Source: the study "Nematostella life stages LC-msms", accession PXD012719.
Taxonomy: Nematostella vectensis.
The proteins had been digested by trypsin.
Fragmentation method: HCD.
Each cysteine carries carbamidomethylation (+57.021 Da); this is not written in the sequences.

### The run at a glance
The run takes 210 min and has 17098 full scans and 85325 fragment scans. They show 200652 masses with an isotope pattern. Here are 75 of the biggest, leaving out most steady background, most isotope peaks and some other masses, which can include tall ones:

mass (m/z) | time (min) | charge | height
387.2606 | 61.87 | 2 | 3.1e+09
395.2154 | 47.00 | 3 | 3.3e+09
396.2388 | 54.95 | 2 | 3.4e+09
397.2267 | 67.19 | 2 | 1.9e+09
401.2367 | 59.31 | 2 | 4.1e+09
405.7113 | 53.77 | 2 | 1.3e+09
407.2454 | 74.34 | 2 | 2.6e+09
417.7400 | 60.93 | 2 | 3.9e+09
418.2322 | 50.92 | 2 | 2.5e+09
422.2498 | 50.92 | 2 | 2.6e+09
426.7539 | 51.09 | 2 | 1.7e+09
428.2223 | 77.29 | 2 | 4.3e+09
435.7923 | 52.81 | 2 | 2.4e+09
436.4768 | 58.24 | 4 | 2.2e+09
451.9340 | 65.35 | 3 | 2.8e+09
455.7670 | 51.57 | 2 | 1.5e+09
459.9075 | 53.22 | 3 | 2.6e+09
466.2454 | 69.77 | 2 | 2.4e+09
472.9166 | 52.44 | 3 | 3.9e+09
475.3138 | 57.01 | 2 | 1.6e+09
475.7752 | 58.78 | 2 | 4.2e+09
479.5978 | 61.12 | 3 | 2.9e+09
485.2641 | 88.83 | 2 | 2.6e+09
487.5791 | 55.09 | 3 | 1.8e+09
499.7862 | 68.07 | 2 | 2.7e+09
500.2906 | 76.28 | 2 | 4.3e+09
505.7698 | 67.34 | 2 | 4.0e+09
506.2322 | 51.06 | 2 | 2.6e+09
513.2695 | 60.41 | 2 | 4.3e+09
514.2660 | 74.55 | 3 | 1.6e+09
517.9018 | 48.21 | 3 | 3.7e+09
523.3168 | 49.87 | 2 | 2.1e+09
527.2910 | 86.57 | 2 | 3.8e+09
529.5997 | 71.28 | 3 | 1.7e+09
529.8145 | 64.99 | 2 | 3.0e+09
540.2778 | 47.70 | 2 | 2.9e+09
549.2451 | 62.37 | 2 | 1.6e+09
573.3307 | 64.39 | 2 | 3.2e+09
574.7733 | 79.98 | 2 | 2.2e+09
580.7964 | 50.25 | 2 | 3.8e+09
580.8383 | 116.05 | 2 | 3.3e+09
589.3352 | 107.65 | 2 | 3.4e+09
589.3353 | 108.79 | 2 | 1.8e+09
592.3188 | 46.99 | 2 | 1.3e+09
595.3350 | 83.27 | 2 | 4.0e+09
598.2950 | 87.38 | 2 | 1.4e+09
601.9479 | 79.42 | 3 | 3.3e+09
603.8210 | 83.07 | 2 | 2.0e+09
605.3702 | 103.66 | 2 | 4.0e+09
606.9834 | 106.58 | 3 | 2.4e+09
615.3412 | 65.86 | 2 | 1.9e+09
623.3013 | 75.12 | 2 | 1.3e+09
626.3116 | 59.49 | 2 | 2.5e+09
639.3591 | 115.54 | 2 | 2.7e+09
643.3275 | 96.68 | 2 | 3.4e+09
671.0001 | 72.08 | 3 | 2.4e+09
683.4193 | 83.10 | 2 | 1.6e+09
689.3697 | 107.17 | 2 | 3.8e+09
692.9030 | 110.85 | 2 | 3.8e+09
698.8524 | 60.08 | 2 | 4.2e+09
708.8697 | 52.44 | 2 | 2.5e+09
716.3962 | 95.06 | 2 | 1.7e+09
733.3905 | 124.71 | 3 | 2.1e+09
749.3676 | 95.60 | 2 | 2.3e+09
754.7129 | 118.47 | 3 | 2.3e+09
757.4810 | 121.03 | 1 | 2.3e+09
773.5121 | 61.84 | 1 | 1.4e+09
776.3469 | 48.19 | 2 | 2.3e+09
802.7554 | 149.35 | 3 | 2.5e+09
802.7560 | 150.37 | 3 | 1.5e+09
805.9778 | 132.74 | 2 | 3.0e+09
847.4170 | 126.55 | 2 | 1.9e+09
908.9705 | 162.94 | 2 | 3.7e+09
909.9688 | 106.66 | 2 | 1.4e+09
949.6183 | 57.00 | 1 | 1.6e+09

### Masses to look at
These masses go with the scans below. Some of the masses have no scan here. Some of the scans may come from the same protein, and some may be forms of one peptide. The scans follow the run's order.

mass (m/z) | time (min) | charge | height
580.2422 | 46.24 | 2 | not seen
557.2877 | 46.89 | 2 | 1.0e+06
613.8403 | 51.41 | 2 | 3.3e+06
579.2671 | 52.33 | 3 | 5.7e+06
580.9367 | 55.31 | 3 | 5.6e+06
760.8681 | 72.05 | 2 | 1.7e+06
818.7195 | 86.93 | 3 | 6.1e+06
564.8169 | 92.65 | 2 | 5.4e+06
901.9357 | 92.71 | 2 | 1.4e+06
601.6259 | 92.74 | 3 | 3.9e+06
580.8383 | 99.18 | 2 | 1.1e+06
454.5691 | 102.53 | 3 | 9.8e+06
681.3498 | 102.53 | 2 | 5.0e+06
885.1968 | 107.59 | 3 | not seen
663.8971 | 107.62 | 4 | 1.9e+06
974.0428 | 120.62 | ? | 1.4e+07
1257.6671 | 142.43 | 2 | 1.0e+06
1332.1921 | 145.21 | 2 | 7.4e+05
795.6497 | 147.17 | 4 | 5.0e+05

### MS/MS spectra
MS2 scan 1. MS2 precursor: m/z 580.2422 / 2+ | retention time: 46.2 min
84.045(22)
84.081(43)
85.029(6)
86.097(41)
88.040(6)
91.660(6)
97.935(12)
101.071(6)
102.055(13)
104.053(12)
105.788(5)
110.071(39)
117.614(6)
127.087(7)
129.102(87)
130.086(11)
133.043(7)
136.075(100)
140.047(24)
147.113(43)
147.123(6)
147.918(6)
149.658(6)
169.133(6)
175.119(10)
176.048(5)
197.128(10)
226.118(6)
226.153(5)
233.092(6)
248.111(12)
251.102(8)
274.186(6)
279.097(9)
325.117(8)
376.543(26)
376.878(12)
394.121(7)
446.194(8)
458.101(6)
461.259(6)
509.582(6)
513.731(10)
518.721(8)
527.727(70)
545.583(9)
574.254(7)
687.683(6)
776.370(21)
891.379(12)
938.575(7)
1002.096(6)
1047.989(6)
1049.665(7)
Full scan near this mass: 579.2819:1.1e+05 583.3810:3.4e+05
Assignments: none made
Possible sequences: unassigned

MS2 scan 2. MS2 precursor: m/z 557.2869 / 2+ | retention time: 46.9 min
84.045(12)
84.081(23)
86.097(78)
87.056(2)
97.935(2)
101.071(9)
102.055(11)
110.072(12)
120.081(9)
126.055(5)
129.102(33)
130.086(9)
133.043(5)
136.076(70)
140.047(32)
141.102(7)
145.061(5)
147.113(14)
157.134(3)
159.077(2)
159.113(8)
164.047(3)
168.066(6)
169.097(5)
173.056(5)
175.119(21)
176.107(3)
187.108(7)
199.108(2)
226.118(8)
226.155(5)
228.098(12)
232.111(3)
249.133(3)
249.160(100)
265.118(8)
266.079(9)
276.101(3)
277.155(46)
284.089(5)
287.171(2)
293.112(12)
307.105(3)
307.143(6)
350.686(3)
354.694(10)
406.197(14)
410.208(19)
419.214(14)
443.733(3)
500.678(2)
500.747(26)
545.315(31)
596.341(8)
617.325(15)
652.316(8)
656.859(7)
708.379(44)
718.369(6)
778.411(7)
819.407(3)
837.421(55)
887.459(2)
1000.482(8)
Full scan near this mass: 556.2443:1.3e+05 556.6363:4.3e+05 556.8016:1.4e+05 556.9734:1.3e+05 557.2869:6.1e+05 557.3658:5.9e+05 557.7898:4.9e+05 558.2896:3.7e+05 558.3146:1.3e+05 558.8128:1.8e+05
Assignments:
m/z 175.119: y1
m/z 545.315: y5
m/z 708.379: y6
m/z 354.694: y6(2+)
m/z 837.421: y7
m/z 419.214: y7(2+)
m/z 1000.482: y8
m/z 500.747: y8(2+)
m/z 277.155: b2
m/z 406.197: b3
m/z 819.407: y7-18
m/z 410.208: y7-18(2+)
m/z 249.160: a2
m/z 265.118: internal-YE-28
m/z 293.112: internal-YE
m/z 84.045: imm(E-18)
m/z 84.081: imm(K-17)
m/z 86.097: imm(L/I)
m/z 87.056: imm(N)
m/z 102.055: imm(E)
m/z 136.076: imm(Y)
Possible sequences: {"LYEYGANKR": "99%"}
From: Proteasome subunit alpha type (NEMVEDRAFT_v1g235516, A7SIA2)

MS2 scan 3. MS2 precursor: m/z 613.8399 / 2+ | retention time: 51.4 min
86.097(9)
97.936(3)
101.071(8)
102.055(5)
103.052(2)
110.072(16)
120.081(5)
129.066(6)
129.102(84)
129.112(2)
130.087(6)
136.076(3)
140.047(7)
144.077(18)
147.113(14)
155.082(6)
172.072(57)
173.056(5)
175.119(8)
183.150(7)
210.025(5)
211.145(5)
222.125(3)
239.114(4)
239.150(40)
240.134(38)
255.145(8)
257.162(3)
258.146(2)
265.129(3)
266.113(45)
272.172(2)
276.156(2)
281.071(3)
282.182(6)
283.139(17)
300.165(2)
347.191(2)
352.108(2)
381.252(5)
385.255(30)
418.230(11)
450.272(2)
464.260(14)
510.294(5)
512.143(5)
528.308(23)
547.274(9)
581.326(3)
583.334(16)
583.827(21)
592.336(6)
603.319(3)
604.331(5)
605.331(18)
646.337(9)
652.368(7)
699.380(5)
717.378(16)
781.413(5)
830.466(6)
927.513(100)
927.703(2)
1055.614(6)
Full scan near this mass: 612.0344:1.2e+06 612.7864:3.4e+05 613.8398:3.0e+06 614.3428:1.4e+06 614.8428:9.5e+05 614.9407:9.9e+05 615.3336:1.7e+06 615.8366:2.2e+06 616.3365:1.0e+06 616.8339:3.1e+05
Assignments:
m/z 147.113: y1
m/z 276.156: y2
m/z 347.191: y3
m/z 418.230: y4
m/z 547.274: y5
m/z 646.337: y6
m/z 717.378: y7
m/z 830.466: y8
m/z 927.513: y9
m/z 464.260: y9(2+)
m/z 1055.614: y10
m/z 528.308: y10(2+)
m/z 172.072: b1
m/z 300.165: b2
m/z 129.102: y1-18
m/z 130.087: y1-17
m/z 258.146: y2-18
m/z 265.129: y5-18(2+)
m/z 283.139: b2-17
m/z 144.077: a1
m/z 272.172: a2
m/z 605.331: prec-17(2+)
m/z 183.150: internal-PI-28
m/z 211.145: internal-PI
m/z 282.182: internal-PIA
m/z 381.252: internal-PIAV
m/z 510.294: internal-PIAVE
m/z 581.326: internal-PIAVEA
m/z 86.097: imm(L/I)
m/z 101.071: imm(Q)
m/z 102.055: imm(E)
Possible sequences: {"(carb)-QKPIAVEAAEK": "90%"}
From: Uncharacterized protein (NEMVEDRAFT_v1g189251, A7SFJ1)

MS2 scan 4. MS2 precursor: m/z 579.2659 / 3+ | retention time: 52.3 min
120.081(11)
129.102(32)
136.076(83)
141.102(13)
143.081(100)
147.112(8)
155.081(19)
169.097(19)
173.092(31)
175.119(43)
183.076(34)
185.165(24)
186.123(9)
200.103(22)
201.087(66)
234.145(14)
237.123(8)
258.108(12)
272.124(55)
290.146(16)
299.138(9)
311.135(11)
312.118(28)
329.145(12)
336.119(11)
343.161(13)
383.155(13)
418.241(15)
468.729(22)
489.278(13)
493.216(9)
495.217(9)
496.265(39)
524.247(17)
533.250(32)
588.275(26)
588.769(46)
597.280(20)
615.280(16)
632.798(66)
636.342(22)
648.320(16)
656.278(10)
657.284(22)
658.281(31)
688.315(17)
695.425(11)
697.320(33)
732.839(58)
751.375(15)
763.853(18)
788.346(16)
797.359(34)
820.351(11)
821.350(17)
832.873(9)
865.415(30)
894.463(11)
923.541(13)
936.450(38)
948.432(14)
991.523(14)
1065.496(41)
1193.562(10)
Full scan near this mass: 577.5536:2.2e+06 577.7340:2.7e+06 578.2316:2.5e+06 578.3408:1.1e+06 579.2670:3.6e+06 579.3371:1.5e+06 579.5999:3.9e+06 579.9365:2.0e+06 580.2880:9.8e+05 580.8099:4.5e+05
Assignments:
m/z 175.119: y1
m/z 290.146: y2
m/z 418.241: y3
m/z 489.278: y4
m/z 636.342: y5
m/z 751.375: y6
m/z 865.415: y7
m/z 936.450: y8
m/z 468.729: y8(2+)
m/z 1065.496: y9
m/z 533.250: y9(2+)
m/z 1193.562: y10
m/z 597.280: y10(2+)
m/z 632.798: y11(2+)
m/z 697.320: y12(2+)
m/z 732.839: y13(2+)
m/z 797.359: y14(2+)
m/z 832.873: y15(2+)
m/z 143.081: b2
m/z 272.124: b3
m/z 343.161: b4
m/z 524.247: y9-18(2+)
m/z 588.275: y10-18(2+)
m/z 588.769: y10-17(2+)
m/z 688.315: y12-18(2+)
m/z 173.092: internal-AE-28
m/z 183.076: internal-AE-18
m/z 200.103: internal-AQ
m/z 201.087: internal-AE
m/z 258.108: internal-QE
m/z 311.135: internal-EAQ-18
m/z 329.145: internal-EAQ
m/z 120.081: imm(F)
Possible sequences: {"AAEAEAQEANDFAKDR": "99%"}
From: Aspartate--tRNA ligase, cytoplasmic (NEMVEDRAFT_v1g205625, A7S265)

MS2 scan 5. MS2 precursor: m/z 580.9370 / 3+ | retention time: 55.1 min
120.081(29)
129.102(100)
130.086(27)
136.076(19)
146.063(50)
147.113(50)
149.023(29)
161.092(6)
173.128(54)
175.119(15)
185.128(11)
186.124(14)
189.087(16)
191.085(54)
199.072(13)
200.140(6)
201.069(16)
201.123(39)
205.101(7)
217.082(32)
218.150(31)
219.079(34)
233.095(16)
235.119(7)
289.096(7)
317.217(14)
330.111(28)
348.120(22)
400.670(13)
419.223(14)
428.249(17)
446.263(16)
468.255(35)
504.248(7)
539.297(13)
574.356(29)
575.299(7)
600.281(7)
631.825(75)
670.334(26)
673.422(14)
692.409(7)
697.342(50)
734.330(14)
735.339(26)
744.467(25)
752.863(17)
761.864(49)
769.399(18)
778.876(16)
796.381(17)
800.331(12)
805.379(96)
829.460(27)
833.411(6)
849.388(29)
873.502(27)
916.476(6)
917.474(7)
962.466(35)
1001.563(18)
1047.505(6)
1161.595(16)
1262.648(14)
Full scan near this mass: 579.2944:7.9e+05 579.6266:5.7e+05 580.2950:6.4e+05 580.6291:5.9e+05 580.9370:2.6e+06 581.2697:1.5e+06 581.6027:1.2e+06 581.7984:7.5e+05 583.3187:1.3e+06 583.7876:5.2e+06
Assignments:
m/z 147.113: y1
m/z 218.150: y2
m/z 317.217: y3
m/z 446.263: y4
m/z 574.356: y5
m/z 673.422: y6
m/z 744.467: y7
m/z 873.502: y8
m/z 1001.563: y9
m/z 1161.595: y10
m/z 1262.648: y11
m/z 631.825: y11(2+)
m/z 697.342: y12(2+)
m/z 761.864: y13(2+)
m/z 805.379: y14(2+)
m/z 219.079: b2
m/z 348.120: b3
m/z 129.102: y1-18
m/z 130.086: y1-17
m/z 200.140: y2-18
m/z 201.123: y2-17
m/z 428.249: y4-18
m/z 752.863: y13-18(2+)
m/z 796.381: y14-18(2+)
m/z 201.069: b2-18
m/z 330.111: b3-18
m/z 191.085: a2
m/z 189.087: internal-SE-28
m/z 199.072: internal-SE-18
m/z 205.101: internal-MT-28
m/z 217.082: internal-SE
m/z 233.095: internal-MT
m/z 289.096: internal-CQ
Possible sequences: {"MSEMTCQEAVKEVAK": "99%"}
From: Proteasome subunit alpha type (NEMVEDRAFT_v1g235516, A7SIA2)

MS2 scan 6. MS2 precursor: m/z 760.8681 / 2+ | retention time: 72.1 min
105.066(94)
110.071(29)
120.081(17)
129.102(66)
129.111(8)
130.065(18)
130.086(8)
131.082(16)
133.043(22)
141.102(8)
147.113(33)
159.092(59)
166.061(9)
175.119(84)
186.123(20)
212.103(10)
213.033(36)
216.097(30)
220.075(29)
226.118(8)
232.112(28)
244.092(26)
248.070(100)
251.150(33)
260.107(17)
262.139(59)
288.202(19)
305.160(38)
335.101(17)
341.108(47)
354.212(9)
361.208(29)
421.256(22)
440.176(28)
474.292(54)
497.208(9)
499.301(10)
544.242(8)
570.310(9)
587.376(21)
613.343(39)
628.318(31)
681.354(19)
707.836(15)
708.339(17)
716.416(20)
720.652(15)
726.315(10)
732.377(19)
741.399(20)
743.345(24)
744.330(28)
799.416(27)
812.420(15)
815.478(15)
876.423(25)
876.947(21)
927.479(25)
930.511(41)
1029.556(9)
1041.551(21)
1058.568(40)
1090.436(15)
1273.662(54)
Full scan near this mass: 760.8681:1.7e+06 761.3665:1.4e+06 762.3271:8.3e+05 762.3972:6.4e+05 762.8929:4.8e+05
Assignments:
m/z 147.113: y1
m/z 262.139: y2
m/z 361.208: y3
m/z 474.292: y4
m/z 587.376: y5
m/z 716.416: y6
m/z 815.478: y7
m/z 930.511: y8
m/z 1058.568: y9
m/z 1273.662: y11
m/z 248.070: b2
m/z 335.101: b3
m/z 129.102: y1-18
m/z 130.086: y1-17
m/z 1041.551: y9-17
m/z 708.339: y12-18(2+)
m/z 220.075: a2
m/z 133.043: imm(C(cam))
Possible sequences: {"SCSQQDVEILVDK": "99%"}
From: Aspartate--tRNA ligase, cytoplasmic (NEMVEDRAFT_v1g205625, A7S265)

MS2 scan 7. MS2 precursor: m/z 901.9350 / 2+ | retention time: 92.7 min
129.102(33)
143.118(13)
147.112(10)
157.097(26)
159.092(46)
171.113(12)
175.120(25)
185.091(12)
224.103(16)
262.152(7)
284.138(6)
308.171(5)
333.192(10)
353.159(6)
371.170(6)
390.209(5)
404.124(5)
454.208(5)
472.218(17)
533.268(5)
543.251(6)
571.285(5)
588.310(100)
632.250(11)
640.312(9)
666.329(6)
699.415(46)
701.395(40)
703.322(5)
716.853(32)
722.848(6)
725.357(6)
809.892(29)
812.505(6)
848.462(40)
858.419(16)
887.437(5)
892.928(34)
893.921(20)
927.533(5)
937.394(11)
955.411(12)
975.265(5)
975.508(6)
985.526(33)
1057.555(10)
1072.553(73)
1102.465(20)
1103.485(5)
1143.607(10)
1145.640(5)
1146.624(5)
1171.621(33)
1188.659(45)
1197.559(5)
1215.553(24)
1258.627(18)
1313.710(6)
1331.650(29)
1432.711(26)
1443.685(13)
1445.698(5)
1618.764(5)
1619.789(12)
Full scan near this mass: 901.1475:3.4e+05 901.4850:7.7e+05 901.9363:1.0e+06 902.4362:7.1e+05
Assignments:
m/z 175.120: y1
m/z 390.209: y3
m/z 588.310: y5
m/z 701.395: y6
m/z 848.462: y7
m/z 985.526: y8
m/z 1072.553: y9
m/z 1171.621: y10
m/z 1331.650: y11
m/z 666.329: y11(2+)
m/z 1432.711: y12
m/z 716.853: y12(2+)
m/z 1618.764: y13
m/z 809.892: y13(2+)
m/z 858.419: y14(2+)
m/z 185.091: b2
m/z 371.170: b3
m/z 472.218: b4
m/z 632.250: b5
m/z 955.411: b8
m/z 1102.465: b9
m/z 1215.553: b10
m/z 571.285: y5-17
m/z 353.159: b3-18
m/z 454.208: b4-18
m/z 937.394: b8-18
m/z 1197.559: b10-18
m/z 157.097: a2
m/z 892.928: prec-18(2+)
m/z 284.138: internal-PW
m/z 159.092: imm(W)
Possible sequences: {"SPWTCVSHFLPTSQR": "99%"}
From: ethanolamine-phosphate cytidylyltransferase (NEMVEDRAFT_v1g175500, A7SY83)

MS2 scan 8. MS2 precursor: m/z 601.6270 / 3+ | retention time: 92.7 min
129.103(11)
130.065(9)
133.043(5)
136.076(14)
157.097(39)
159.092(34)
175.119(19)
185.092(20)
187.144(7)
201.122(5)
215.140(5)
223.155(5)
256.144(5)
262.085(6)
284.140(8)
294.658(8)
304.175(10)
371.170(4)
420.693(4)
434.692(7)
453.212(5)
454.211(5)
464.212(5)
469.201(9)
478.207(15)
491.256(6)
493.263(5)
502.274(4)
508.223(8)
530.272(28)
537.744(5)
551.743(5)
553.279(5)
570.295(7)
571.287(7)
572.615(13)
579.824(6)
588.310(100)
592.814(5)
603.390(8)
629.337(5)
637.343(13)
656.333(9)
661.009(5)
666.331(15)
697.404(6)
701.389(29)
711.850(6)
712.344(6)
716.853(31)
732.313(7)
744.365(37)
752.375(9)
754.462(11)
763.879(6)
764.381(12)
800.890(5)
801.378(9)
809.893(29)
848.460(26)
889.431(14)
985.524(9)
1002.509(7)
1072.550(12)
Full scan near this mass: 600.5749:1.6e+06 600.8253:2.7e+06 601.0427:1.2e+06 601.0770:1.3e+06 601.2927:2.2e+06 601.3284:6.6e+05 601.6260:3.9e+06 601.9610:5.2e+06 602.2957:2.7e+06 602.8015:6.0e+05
The same neutral mass as scan 7, at another charge and at about the same time. Recurring here: scan 7's y5, y6, y7, y8, y9, y11(2+), y12(2+) and y13(2+).
Assignments:
m/z 175.119: y1
m/z 491.256: y4
m/z 588.310: y5
m/z 294.658: y5(2+)
m/z 701.389: y6
m/z 848.460: y7
m/z 985.524: y8
m/z 493.263: y8(2+)
m/z 1072.550: y9
m/z 666.331: y11(2+)
m/z 716.853: y12(2+)
m/z 809.893: y13(2+)
m/z 572.615: y14(3+)
m/z 185.092: b2
m/z 371.170: b3
m/z 478.207: b8(2+)
m/z 551.743: b9(2+)
m/z 570.295: y5-18
m/z 571.287: y5-17
m/z 800.890: y13-18(2+)
m/z 801.378: y13-17(2+)
m/z 454.211: b4-18
m/z 469.201: b8-18(2+)
m/z 157.097: a2
m/z 256.144: internal-PW-28
m/z 262.085: internal-TC
m/z 284.140: internal-PW
m/z 133.043: imm(C(cam))
m/z 159.092: imm(W)
Possible sequences: {"SPWTCVSHFLPTSQR": "99%"}
From: ethanolamine-phosphate cytidylyltransferase (NEMVEDRAFT_v1g175500, A7SY83)

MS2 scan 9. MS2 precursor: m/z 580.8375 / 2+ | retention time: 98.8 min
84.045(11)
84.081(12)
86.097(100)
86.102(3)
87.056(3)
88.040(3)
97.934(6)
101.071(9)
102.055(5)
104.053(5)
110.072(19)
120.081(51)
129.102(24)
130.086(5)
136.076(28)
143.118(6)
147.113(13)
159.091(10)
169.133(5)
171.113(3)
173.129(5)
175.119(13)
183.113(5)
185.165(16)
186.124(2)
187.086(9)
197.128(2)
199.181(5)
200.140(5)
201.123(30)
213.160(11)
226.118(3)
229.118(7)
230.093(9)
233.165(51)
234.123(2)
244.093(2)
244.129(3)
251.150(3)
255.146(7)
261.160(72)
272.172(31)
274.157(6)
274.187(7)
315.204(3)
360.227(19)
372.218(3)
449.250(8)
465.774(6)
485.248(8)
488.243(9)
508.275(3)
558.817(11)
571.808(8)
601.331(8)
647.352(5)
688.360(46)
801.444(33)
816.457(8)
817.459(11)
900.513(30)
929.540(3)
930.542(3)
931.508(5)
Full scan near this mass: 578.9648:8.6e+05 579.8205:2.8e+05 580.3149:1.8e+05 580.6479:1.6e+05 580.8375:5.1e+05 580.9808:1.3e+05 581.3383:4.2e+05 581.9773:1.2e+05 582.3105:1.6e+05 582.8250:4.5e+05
Assignments:
m/z 175.119: y1
m/z 272.172: y2
m/z 488.243: y4
m/z 601.331: y5
m/z 688.360: y6
m/z 801.444: y7
m/z 900.513: y8
m/z 261.160: b2
m/z 360.227: b3
m/z 255.146: y2-17
m/z 233.165: a2
m/z 173.129: internal-IS-28
m/z 183.113: internal-IS-18
m/z 185.165: internal-VI-28
m/z 201.123: internal-IS
m/z 213.160: internal-VI
m/z 84.045: imm(E-18)
m/z 86.097: imm(L/I)
m/z 102.055: imm(E)
m/z 120.081: imm(F)
Possible sequences: {"LFVISLSEPR": "99%"}
From: Aspartate--tRNA ligase, cytoplasmic (NEMVEDRAFT_v1g205625, A7S265)

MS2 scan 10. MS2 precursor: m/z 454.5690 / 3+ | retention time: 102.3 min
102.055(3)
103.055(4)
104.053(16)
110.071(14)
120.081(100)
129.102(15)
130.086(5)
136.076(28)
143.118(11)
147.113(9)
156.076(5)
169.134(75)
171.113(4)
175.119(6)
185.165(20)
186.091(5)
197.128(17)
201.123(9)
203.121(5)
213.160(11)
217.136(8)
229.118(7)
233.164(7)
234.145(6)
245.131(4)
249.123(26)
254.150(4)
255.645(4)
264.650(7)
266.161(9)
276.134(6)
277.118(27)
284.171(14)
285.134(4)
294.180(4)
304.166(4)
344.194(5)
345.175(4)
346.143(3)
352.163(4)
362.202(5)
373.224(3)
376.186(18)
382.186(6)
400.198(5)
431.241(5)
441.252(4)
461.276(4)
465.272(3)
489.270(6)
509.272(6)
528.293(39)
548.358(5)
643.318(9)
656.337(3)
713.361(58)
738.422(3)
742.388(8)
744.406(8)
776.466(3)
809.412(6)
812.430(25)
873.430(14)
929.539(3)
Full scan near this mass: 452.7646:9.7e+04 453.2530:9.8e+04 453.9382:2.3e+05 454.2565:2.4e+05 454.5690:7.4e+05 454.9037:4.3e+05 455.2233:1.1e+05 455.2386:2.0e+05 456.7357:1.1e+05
Assignments:
m/z 147.113: y1
m/z 284.171: y2
m/z 431.241: y3
m/z 528.293: y4
m/z 264.650: y4(2+)
m/z 643.318: y5
m/z 742.388: y6
m/z 873.430: y7
m/z 277.118: b2
m/z 376.186: b3
m/z 489.270: b4
m/z 129.102: y1-18
m/z 130.086: y1-17
m/z 266.161: y2-18
m/z 249.123: a2
m/z 461.276: a4
m/z 185.165: internal-VI-28
m/z 201.123: internal-EV-28
m/z 213.160: internal-VI
m/z 217.136: internal-IM-28
m/z 229.118: internal-EV
m/z 245.131: internal-IM
m/z 285.134: internal-FH
m/z 346.143: internal-MVD
m/z 382.186: internal-PFH
m/z 102.055: imm(E)
m/z 104.053: imm(M)
m/z 110.071: imm(H)
m/z 120.081: imm(F)
Possible sequences: {"FEVIMVDPFHK": "99%"}
From: Ribosomal protein L15 (NEMVEDRAFT_v1g194235, A7SWD4)

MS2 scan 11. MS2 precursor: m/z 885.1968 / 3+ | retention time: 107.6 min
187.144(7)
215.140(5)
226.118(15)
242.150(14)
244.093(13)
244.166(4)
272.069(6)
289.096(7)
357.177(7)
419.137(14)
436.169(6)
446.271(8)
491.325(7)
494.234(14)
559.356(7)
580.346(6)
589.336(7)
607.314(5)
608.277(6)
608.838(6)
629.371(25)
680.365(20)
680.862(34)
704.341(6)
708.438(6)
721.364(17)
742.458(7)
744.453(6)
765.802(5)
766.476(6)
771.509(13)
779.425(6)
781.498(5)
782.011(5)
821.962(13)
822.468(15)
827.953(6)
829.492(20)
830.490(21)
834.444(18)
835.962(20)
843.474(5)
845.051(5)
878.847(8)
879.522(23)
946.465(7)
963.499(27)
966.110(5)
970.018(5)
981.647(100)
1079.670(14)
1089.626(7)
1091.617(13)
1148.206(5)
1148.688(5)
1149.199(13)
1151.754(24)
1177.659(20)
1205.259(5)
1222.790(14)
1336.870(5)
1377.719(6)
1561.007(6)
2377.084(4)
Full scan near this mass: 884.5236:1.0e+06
Assignments:
m/z 446.271: y4
m/z 559.356: y5
m/z 771.509: y7
m/z 981.647: y9
m/z 491.325: y9(2+)
m/z 1151.754: y11
m/z 1222.790: y12
m/z 845.051: y16(2+)
m/z 966.110: y18(2+)
m/z 1079.670: y20(2+)
m/z 1148.206: y21(2+)
m/z 765.802: y21(3+)
m/z 244.093: b2
m/z 357.177: b3
m/z 494.234: b4
m/z 608.277: b5
m/z 721.364: b6
m/z 834.444: b7
m/z 963.499: b8
m/z 779.425: b14(2+)
m/z 835.962: b15(2+)
m/z 704.341: b6-17
m/z 946.465: b8-17
m/z 878.847: prec-17(3+)
m/z 226.118: internal-PQ
m/z 242.150: internal-QL
m/z 580.346: internal-PQLAGI
Possible sequences: {"NELHNLLEKPQLAGIPILVLGNKK as its M+2 isotope": "99%"}
From: ADP-ribosylation factor-like protein 8B (NEMVEDRAFT_v1g236613, A7RT65)

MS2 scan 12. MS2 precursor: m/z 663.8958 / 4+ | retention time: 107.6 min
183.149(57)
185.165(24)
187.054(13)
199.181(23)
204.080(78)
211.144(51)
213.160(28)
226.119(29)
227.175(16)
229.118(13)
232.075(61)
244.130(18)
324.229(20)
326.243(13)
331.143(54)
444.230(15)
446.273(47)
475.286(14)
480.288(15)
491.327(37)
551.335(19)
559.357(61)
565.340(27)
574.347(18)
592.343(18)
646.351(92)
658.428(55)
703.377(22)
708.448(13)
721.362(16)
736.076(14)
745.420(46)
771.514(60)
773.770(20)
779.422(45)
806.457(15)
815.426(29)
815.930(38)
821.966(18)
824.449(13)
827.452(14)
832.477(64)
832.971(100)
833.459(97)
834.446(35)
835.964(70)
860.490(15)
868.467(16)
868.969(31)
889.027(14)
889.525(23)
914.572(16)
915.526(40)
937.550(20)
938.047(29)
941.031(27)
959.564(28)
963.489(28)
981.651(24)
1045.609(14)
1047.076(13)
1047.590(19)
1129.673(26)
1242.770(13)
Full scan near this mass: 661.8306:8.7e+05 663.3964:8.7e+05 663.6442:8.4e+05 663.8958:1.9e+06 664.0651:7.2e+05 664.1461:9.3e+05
Assignments:
m/z 446.273: y4
m/z 559.357: y5
m/z 658.428: y6
m/z 771.514: y7
m/z 981.651: y9
m/z 491.327: y9(2+)
m/z 721.362: b6
m/z 834.446: b7
m/z 963.489: b8
m/z 779.422: b14(2+)
m/z 835.964: b15(2+)
m/z 941.031: b17(2+)
m/z 827.452: b15-17(2+)
m/z 806.457: a7
m/z 324.229: internal-IPI
m/z 326.243: internal-ILV
Possible sequences: {"NELHNLLEKPQLAGIPILVLGNKK as its M+1 isotope": "90%"}
From: ADP-ribosylation factor-like protein 8B (NEMVEDRAFT_v1g236613, A7RT65)

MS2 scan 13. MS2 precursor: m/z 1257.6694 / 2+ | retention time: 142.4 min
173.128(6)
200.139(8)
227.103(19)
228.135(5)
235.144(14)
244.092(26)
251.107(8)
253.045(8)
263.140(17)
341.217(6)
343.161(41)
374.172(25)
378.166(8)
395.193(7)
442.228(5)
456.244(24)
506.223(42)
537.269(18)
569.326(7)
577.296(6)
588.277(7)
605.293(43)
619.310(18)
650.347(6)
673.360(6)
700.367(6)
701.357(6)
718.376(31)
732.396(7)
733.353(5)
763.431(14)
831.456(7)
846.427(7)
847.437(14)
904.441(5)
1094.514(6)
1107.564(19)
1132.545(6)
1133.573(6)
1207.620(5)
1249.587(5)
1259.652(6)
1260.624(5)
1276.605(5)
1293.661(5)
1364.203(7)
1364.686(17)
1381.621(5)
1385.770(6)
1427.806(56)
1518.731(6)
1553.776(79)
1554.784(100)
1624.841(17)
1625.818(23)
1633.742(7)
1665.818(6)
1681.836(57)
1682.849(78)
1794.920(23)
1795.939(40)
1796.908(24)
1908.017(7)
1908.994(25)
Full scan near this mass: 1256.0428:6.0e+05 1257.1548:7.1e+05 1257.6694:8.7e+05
Assignments:
m/z 537.269: y4
m/z 650.347: y5
m/z 763.431: y6
m/z 1107.564: y9
m/z 1293.661: y11
m/z 1553.776: y13
m/z 1624.841: y14
m/z 1681.836: y15
m/z 1794.920: y16
m/z 1908.017: y17
m/z 263.140: b2
m/z 378.166: b3
m/z 506.223: b4
m/z 605.293: b5
m/z 718.376: b6
m/z 831.456: b7
m/z 700.367: b6-18
m/z 701.357: b6-17
m/z 235.144: a2
m/z 577.296: a5
m/z 341.217: internal-QVI
m/z 343.161: internal-VDQ
m/z 442.228: internal-VDQV
m/z 456.244: internal-DQVI
m/z 1554.784: y13+i
m/z 1682.849: y15+i
Possible sequences: {"YVDQVIIGAPYSVSQELIDQFK as its M+2 isotope": "90%"}
From: ethanolamine-phosphate cytidylyltransferase (NEMVEDRAFT_v1g175500, A7SY83)

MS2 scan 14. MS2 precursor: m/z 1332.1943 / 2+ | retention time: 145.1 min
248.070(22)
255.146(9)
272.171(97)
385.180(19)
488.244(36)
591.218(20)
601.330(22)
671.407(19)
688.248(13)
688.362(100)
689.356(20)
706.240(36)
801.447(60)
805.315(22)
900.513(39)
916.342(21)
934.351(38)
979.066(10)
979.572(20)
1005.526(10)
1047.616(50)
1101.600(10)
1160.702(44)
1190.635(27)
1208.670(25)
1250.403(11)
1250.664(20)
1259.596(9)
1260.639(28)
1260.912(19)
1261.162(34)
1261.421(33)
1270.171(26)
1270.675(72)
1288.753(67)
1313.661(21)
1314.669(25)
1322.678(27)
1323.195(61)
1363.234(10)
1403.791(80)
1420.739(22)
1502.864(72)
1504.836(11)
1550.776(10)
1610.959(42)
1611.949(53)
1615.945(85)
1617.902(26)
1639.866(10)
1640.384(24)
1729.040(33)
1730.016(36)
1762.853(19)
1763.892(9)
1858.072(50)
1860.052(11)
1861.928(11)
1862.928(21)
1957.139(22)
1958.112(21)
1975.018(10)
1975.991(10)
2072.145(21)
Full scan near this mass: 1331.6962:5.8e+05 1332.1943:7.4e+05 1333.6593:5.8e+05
Assignments:
m/z 272.171: y2
m/z 488.244: y4
m/z 601.330: y5
m/z 688.362: y6
m/z 801.447: y7
m/z 900.513: y8
m/z 1288.753: y11
m/z 1403.791: y12
m/z 1502.864: y13
m/z 1615.945: y14
m/z 1729.040: y15
m/z 1858.072: y16
m/z 1957.139: y17
m/z 979.066: y17(2+)
m/z 2072.145: y18
m/z 248.070: b2
m/z 591.218: b5
m/z 706.240: b6
m/z 805.315: b7
m/z 934.351: b8
m/z 1259.596: b11
m/z 1762.853: b15
m/z 1861.928: b16
m/z 1975.018: b17
m/z 255.146: y2-17
m/z 916.342: b8-18
m/z 1322.678: prec-18(2+)
m/z 1323.195: prec-17(2+)
m/z 979.572: y17(2+)+i
m/z 1862.928: b16+i
Possible sequences: {"SCSQQDVEILVDKLFVISLSEPR as its M+1 isotope": "99%"}
From: Aspartate--tRNA ligase, cytoplasmic (NEMVEDRAFT_v1g205625, A7S265)

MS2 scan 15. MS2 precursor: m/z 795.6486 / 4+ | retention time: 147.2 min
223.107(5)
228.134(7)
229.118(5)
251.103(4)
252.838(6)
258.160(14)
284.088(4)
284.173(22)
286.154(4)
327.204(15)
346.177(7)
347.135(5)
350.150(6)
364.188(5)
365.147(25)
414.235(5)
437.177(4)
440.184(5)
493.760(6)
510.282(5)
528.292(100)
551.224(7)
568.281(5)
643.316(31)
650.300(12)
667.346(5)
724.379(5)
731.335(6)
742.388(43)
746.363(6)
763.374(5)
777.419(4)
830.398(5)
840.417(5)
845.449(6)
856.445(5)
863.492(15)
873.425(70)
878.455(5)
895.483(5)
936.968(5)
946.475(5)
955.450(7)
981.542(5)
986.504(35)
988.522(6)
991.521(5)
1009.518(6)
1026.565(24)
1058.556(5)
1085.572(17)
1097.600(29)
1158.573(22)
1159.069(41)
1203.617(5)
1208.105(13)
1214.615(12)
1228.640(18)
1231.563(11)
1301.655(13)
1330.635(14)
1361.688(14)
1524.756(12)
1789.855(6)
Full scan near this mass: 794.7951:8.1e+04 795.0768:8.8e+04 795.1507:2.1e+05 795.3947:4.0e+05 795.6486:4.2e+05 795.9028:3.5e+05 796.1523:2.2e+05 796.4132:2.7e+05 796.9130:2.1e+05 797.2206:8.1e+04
Assignments:
m/z 284.173: y2
m/z 528.292: y4
m/z 643.316: y5
m/z 742.388: y6
m/z 873.425: y7
m/z 986.504: y8
m/z 493.760: y8(2+)
m/z 1085.572: y9
m/z 1214.615: y10
m/z 1361.688: y11
m/z 1524.756: y12
m/z 1158.573: y19(2+)
m/z 1208.105: y20(2+)
m/z 327.204: b3
m/z 414.235: b4
m/z 763.374: b6
m/z 510.282: y4-18
m/z 724.379: y6-18
m/z 1231.563: b11-18
m/z 223.107: internal-SY-28
m/z 228.134: internal-LN
m/z 229.118: internal-EV
m/z 251.103: internal-SY
m/z 258.160: internal-WV-28
m/z 286.154: internal-WV
m/z 346.177: internal-SIY-18
m/z 347.135: internal-NSY-18
m/z 350.150: internal-YW
m/z 364.188: internal-SIY
m/z 365.147: internal-NSY
m/z 440.184: internal-YFE
m/z 551.224: internal-NSYW
m/z 1159.069: y19(2+)+i
Possible sequences: {"VLNSYWVGQDSIYKYFEVIMVDPFHK as its M+2 isotope": "98%"}
From: Ribosomal protein L15 (NEMVEDRAFT_v1g194235, A7SWD4)

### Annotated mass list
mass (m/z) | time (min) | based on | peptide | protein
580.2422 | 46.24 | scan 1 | unlabelled | -
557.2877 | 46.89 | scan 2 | LYEYGANKR | Proteasome subunit alpha type (A7SIA2)
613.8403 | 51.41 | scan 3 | (carb)-QKPIAVEAAEK | Uncharacterized protein (A7SFJ1)
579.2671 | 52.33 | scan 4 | AAEAEAQEANDFAKDR | Aspartate--tRNA ligase, cytoplasmic (A7S265)
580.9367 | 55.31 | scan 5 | MSEMTCQEAVKEVAK | Proteasome subunit alpha type (A7SIA2)
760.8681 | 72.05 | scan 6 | SCSQQDVEILVDK | Aspartate--tRNA ligase, cytoplasmic (A7S265)
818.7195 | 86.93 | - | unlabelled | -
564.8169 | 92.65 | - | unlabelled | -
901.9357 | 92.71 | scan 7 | SPWTCVSHFLPTSQR | ethanolamine-phosphate cytidylyltransferase (A7SY83)
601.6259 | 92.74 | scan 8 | SPWTCVSHFLPTSQR | ethanolamine-phosphate cytidylyltransferase (A7SY83)
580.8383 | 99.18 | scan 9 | LFVISLSEPR | Aspartate--tRNA ligase, cytoplasmic (A7S265)
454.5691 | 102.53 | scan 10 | FEVIMVDPFHK | Ribosomal protein L15 (A7SWD4)
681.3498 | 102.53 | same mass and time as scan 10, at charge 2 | FEVIMVDPFHK | Ribosomal protein L15 (A7SWD4)
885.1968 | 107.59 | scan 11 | NELHNLLEKPQLAGIPILVLGNKK as its M+2 isotope | ADP-ribosylation factor-like protein 8B (A7RT65)
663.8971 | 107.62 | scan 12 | NELHNLLEKPQLAGIPILVLGNKK as its M+1 isotope | ADP-ribosylation factor-like protein 8B (A7RT65)
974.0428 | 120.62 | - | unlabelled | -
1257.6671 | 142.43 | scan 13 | YVDQVIIGAPYSVSQELIDQFK as its M+2 isotope | ethanolamine-phosphate cytidylyltransferase (A7SY83)
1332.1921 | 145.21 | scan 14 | SCSQQDVEILVDKLFVISLSEPR as its M+1 isotope | Aspartate--tRNA ligase, cytoplasmic (A7S265)
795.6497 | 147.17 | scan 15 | VLNSYWVGQDSIYKYFEVIMVDPFHK as its M+2 isotope | Ribosomal protein L15 (A7SWD4)

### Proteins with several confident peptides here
- Scans 2 and 5: 2 peptides of Proteasome subunit alpha type (NEMVEDRAFT_v1g235516, A7SIA2). These scans cover residues 58-66 and 181-195 of its 254 residues.
- Scans 4, 6, 9 and 14: 4 peptides of Aspartate--tRNA ligase, cytoplasmic (NEMVEDRAFT_v1g205625, A7S265). These scans cover residues 22-37 and 138-160 of its 506 residues.
- Scans 7, 8 and 13: 2 peptides of ethanolamine-phosphate cytidylyltransferase (NEMVEDRAFT_v1g175500, A7SY83). These scans cover residues 176-190 and 269-290 of its 373 residues.
- Scans 10 and 15: 2 peptides of Ribosomal protein L15 (NEMVEDRAFT_v1g194235, A7SWD4). These scans cover residues 115-140 of its 204 residues.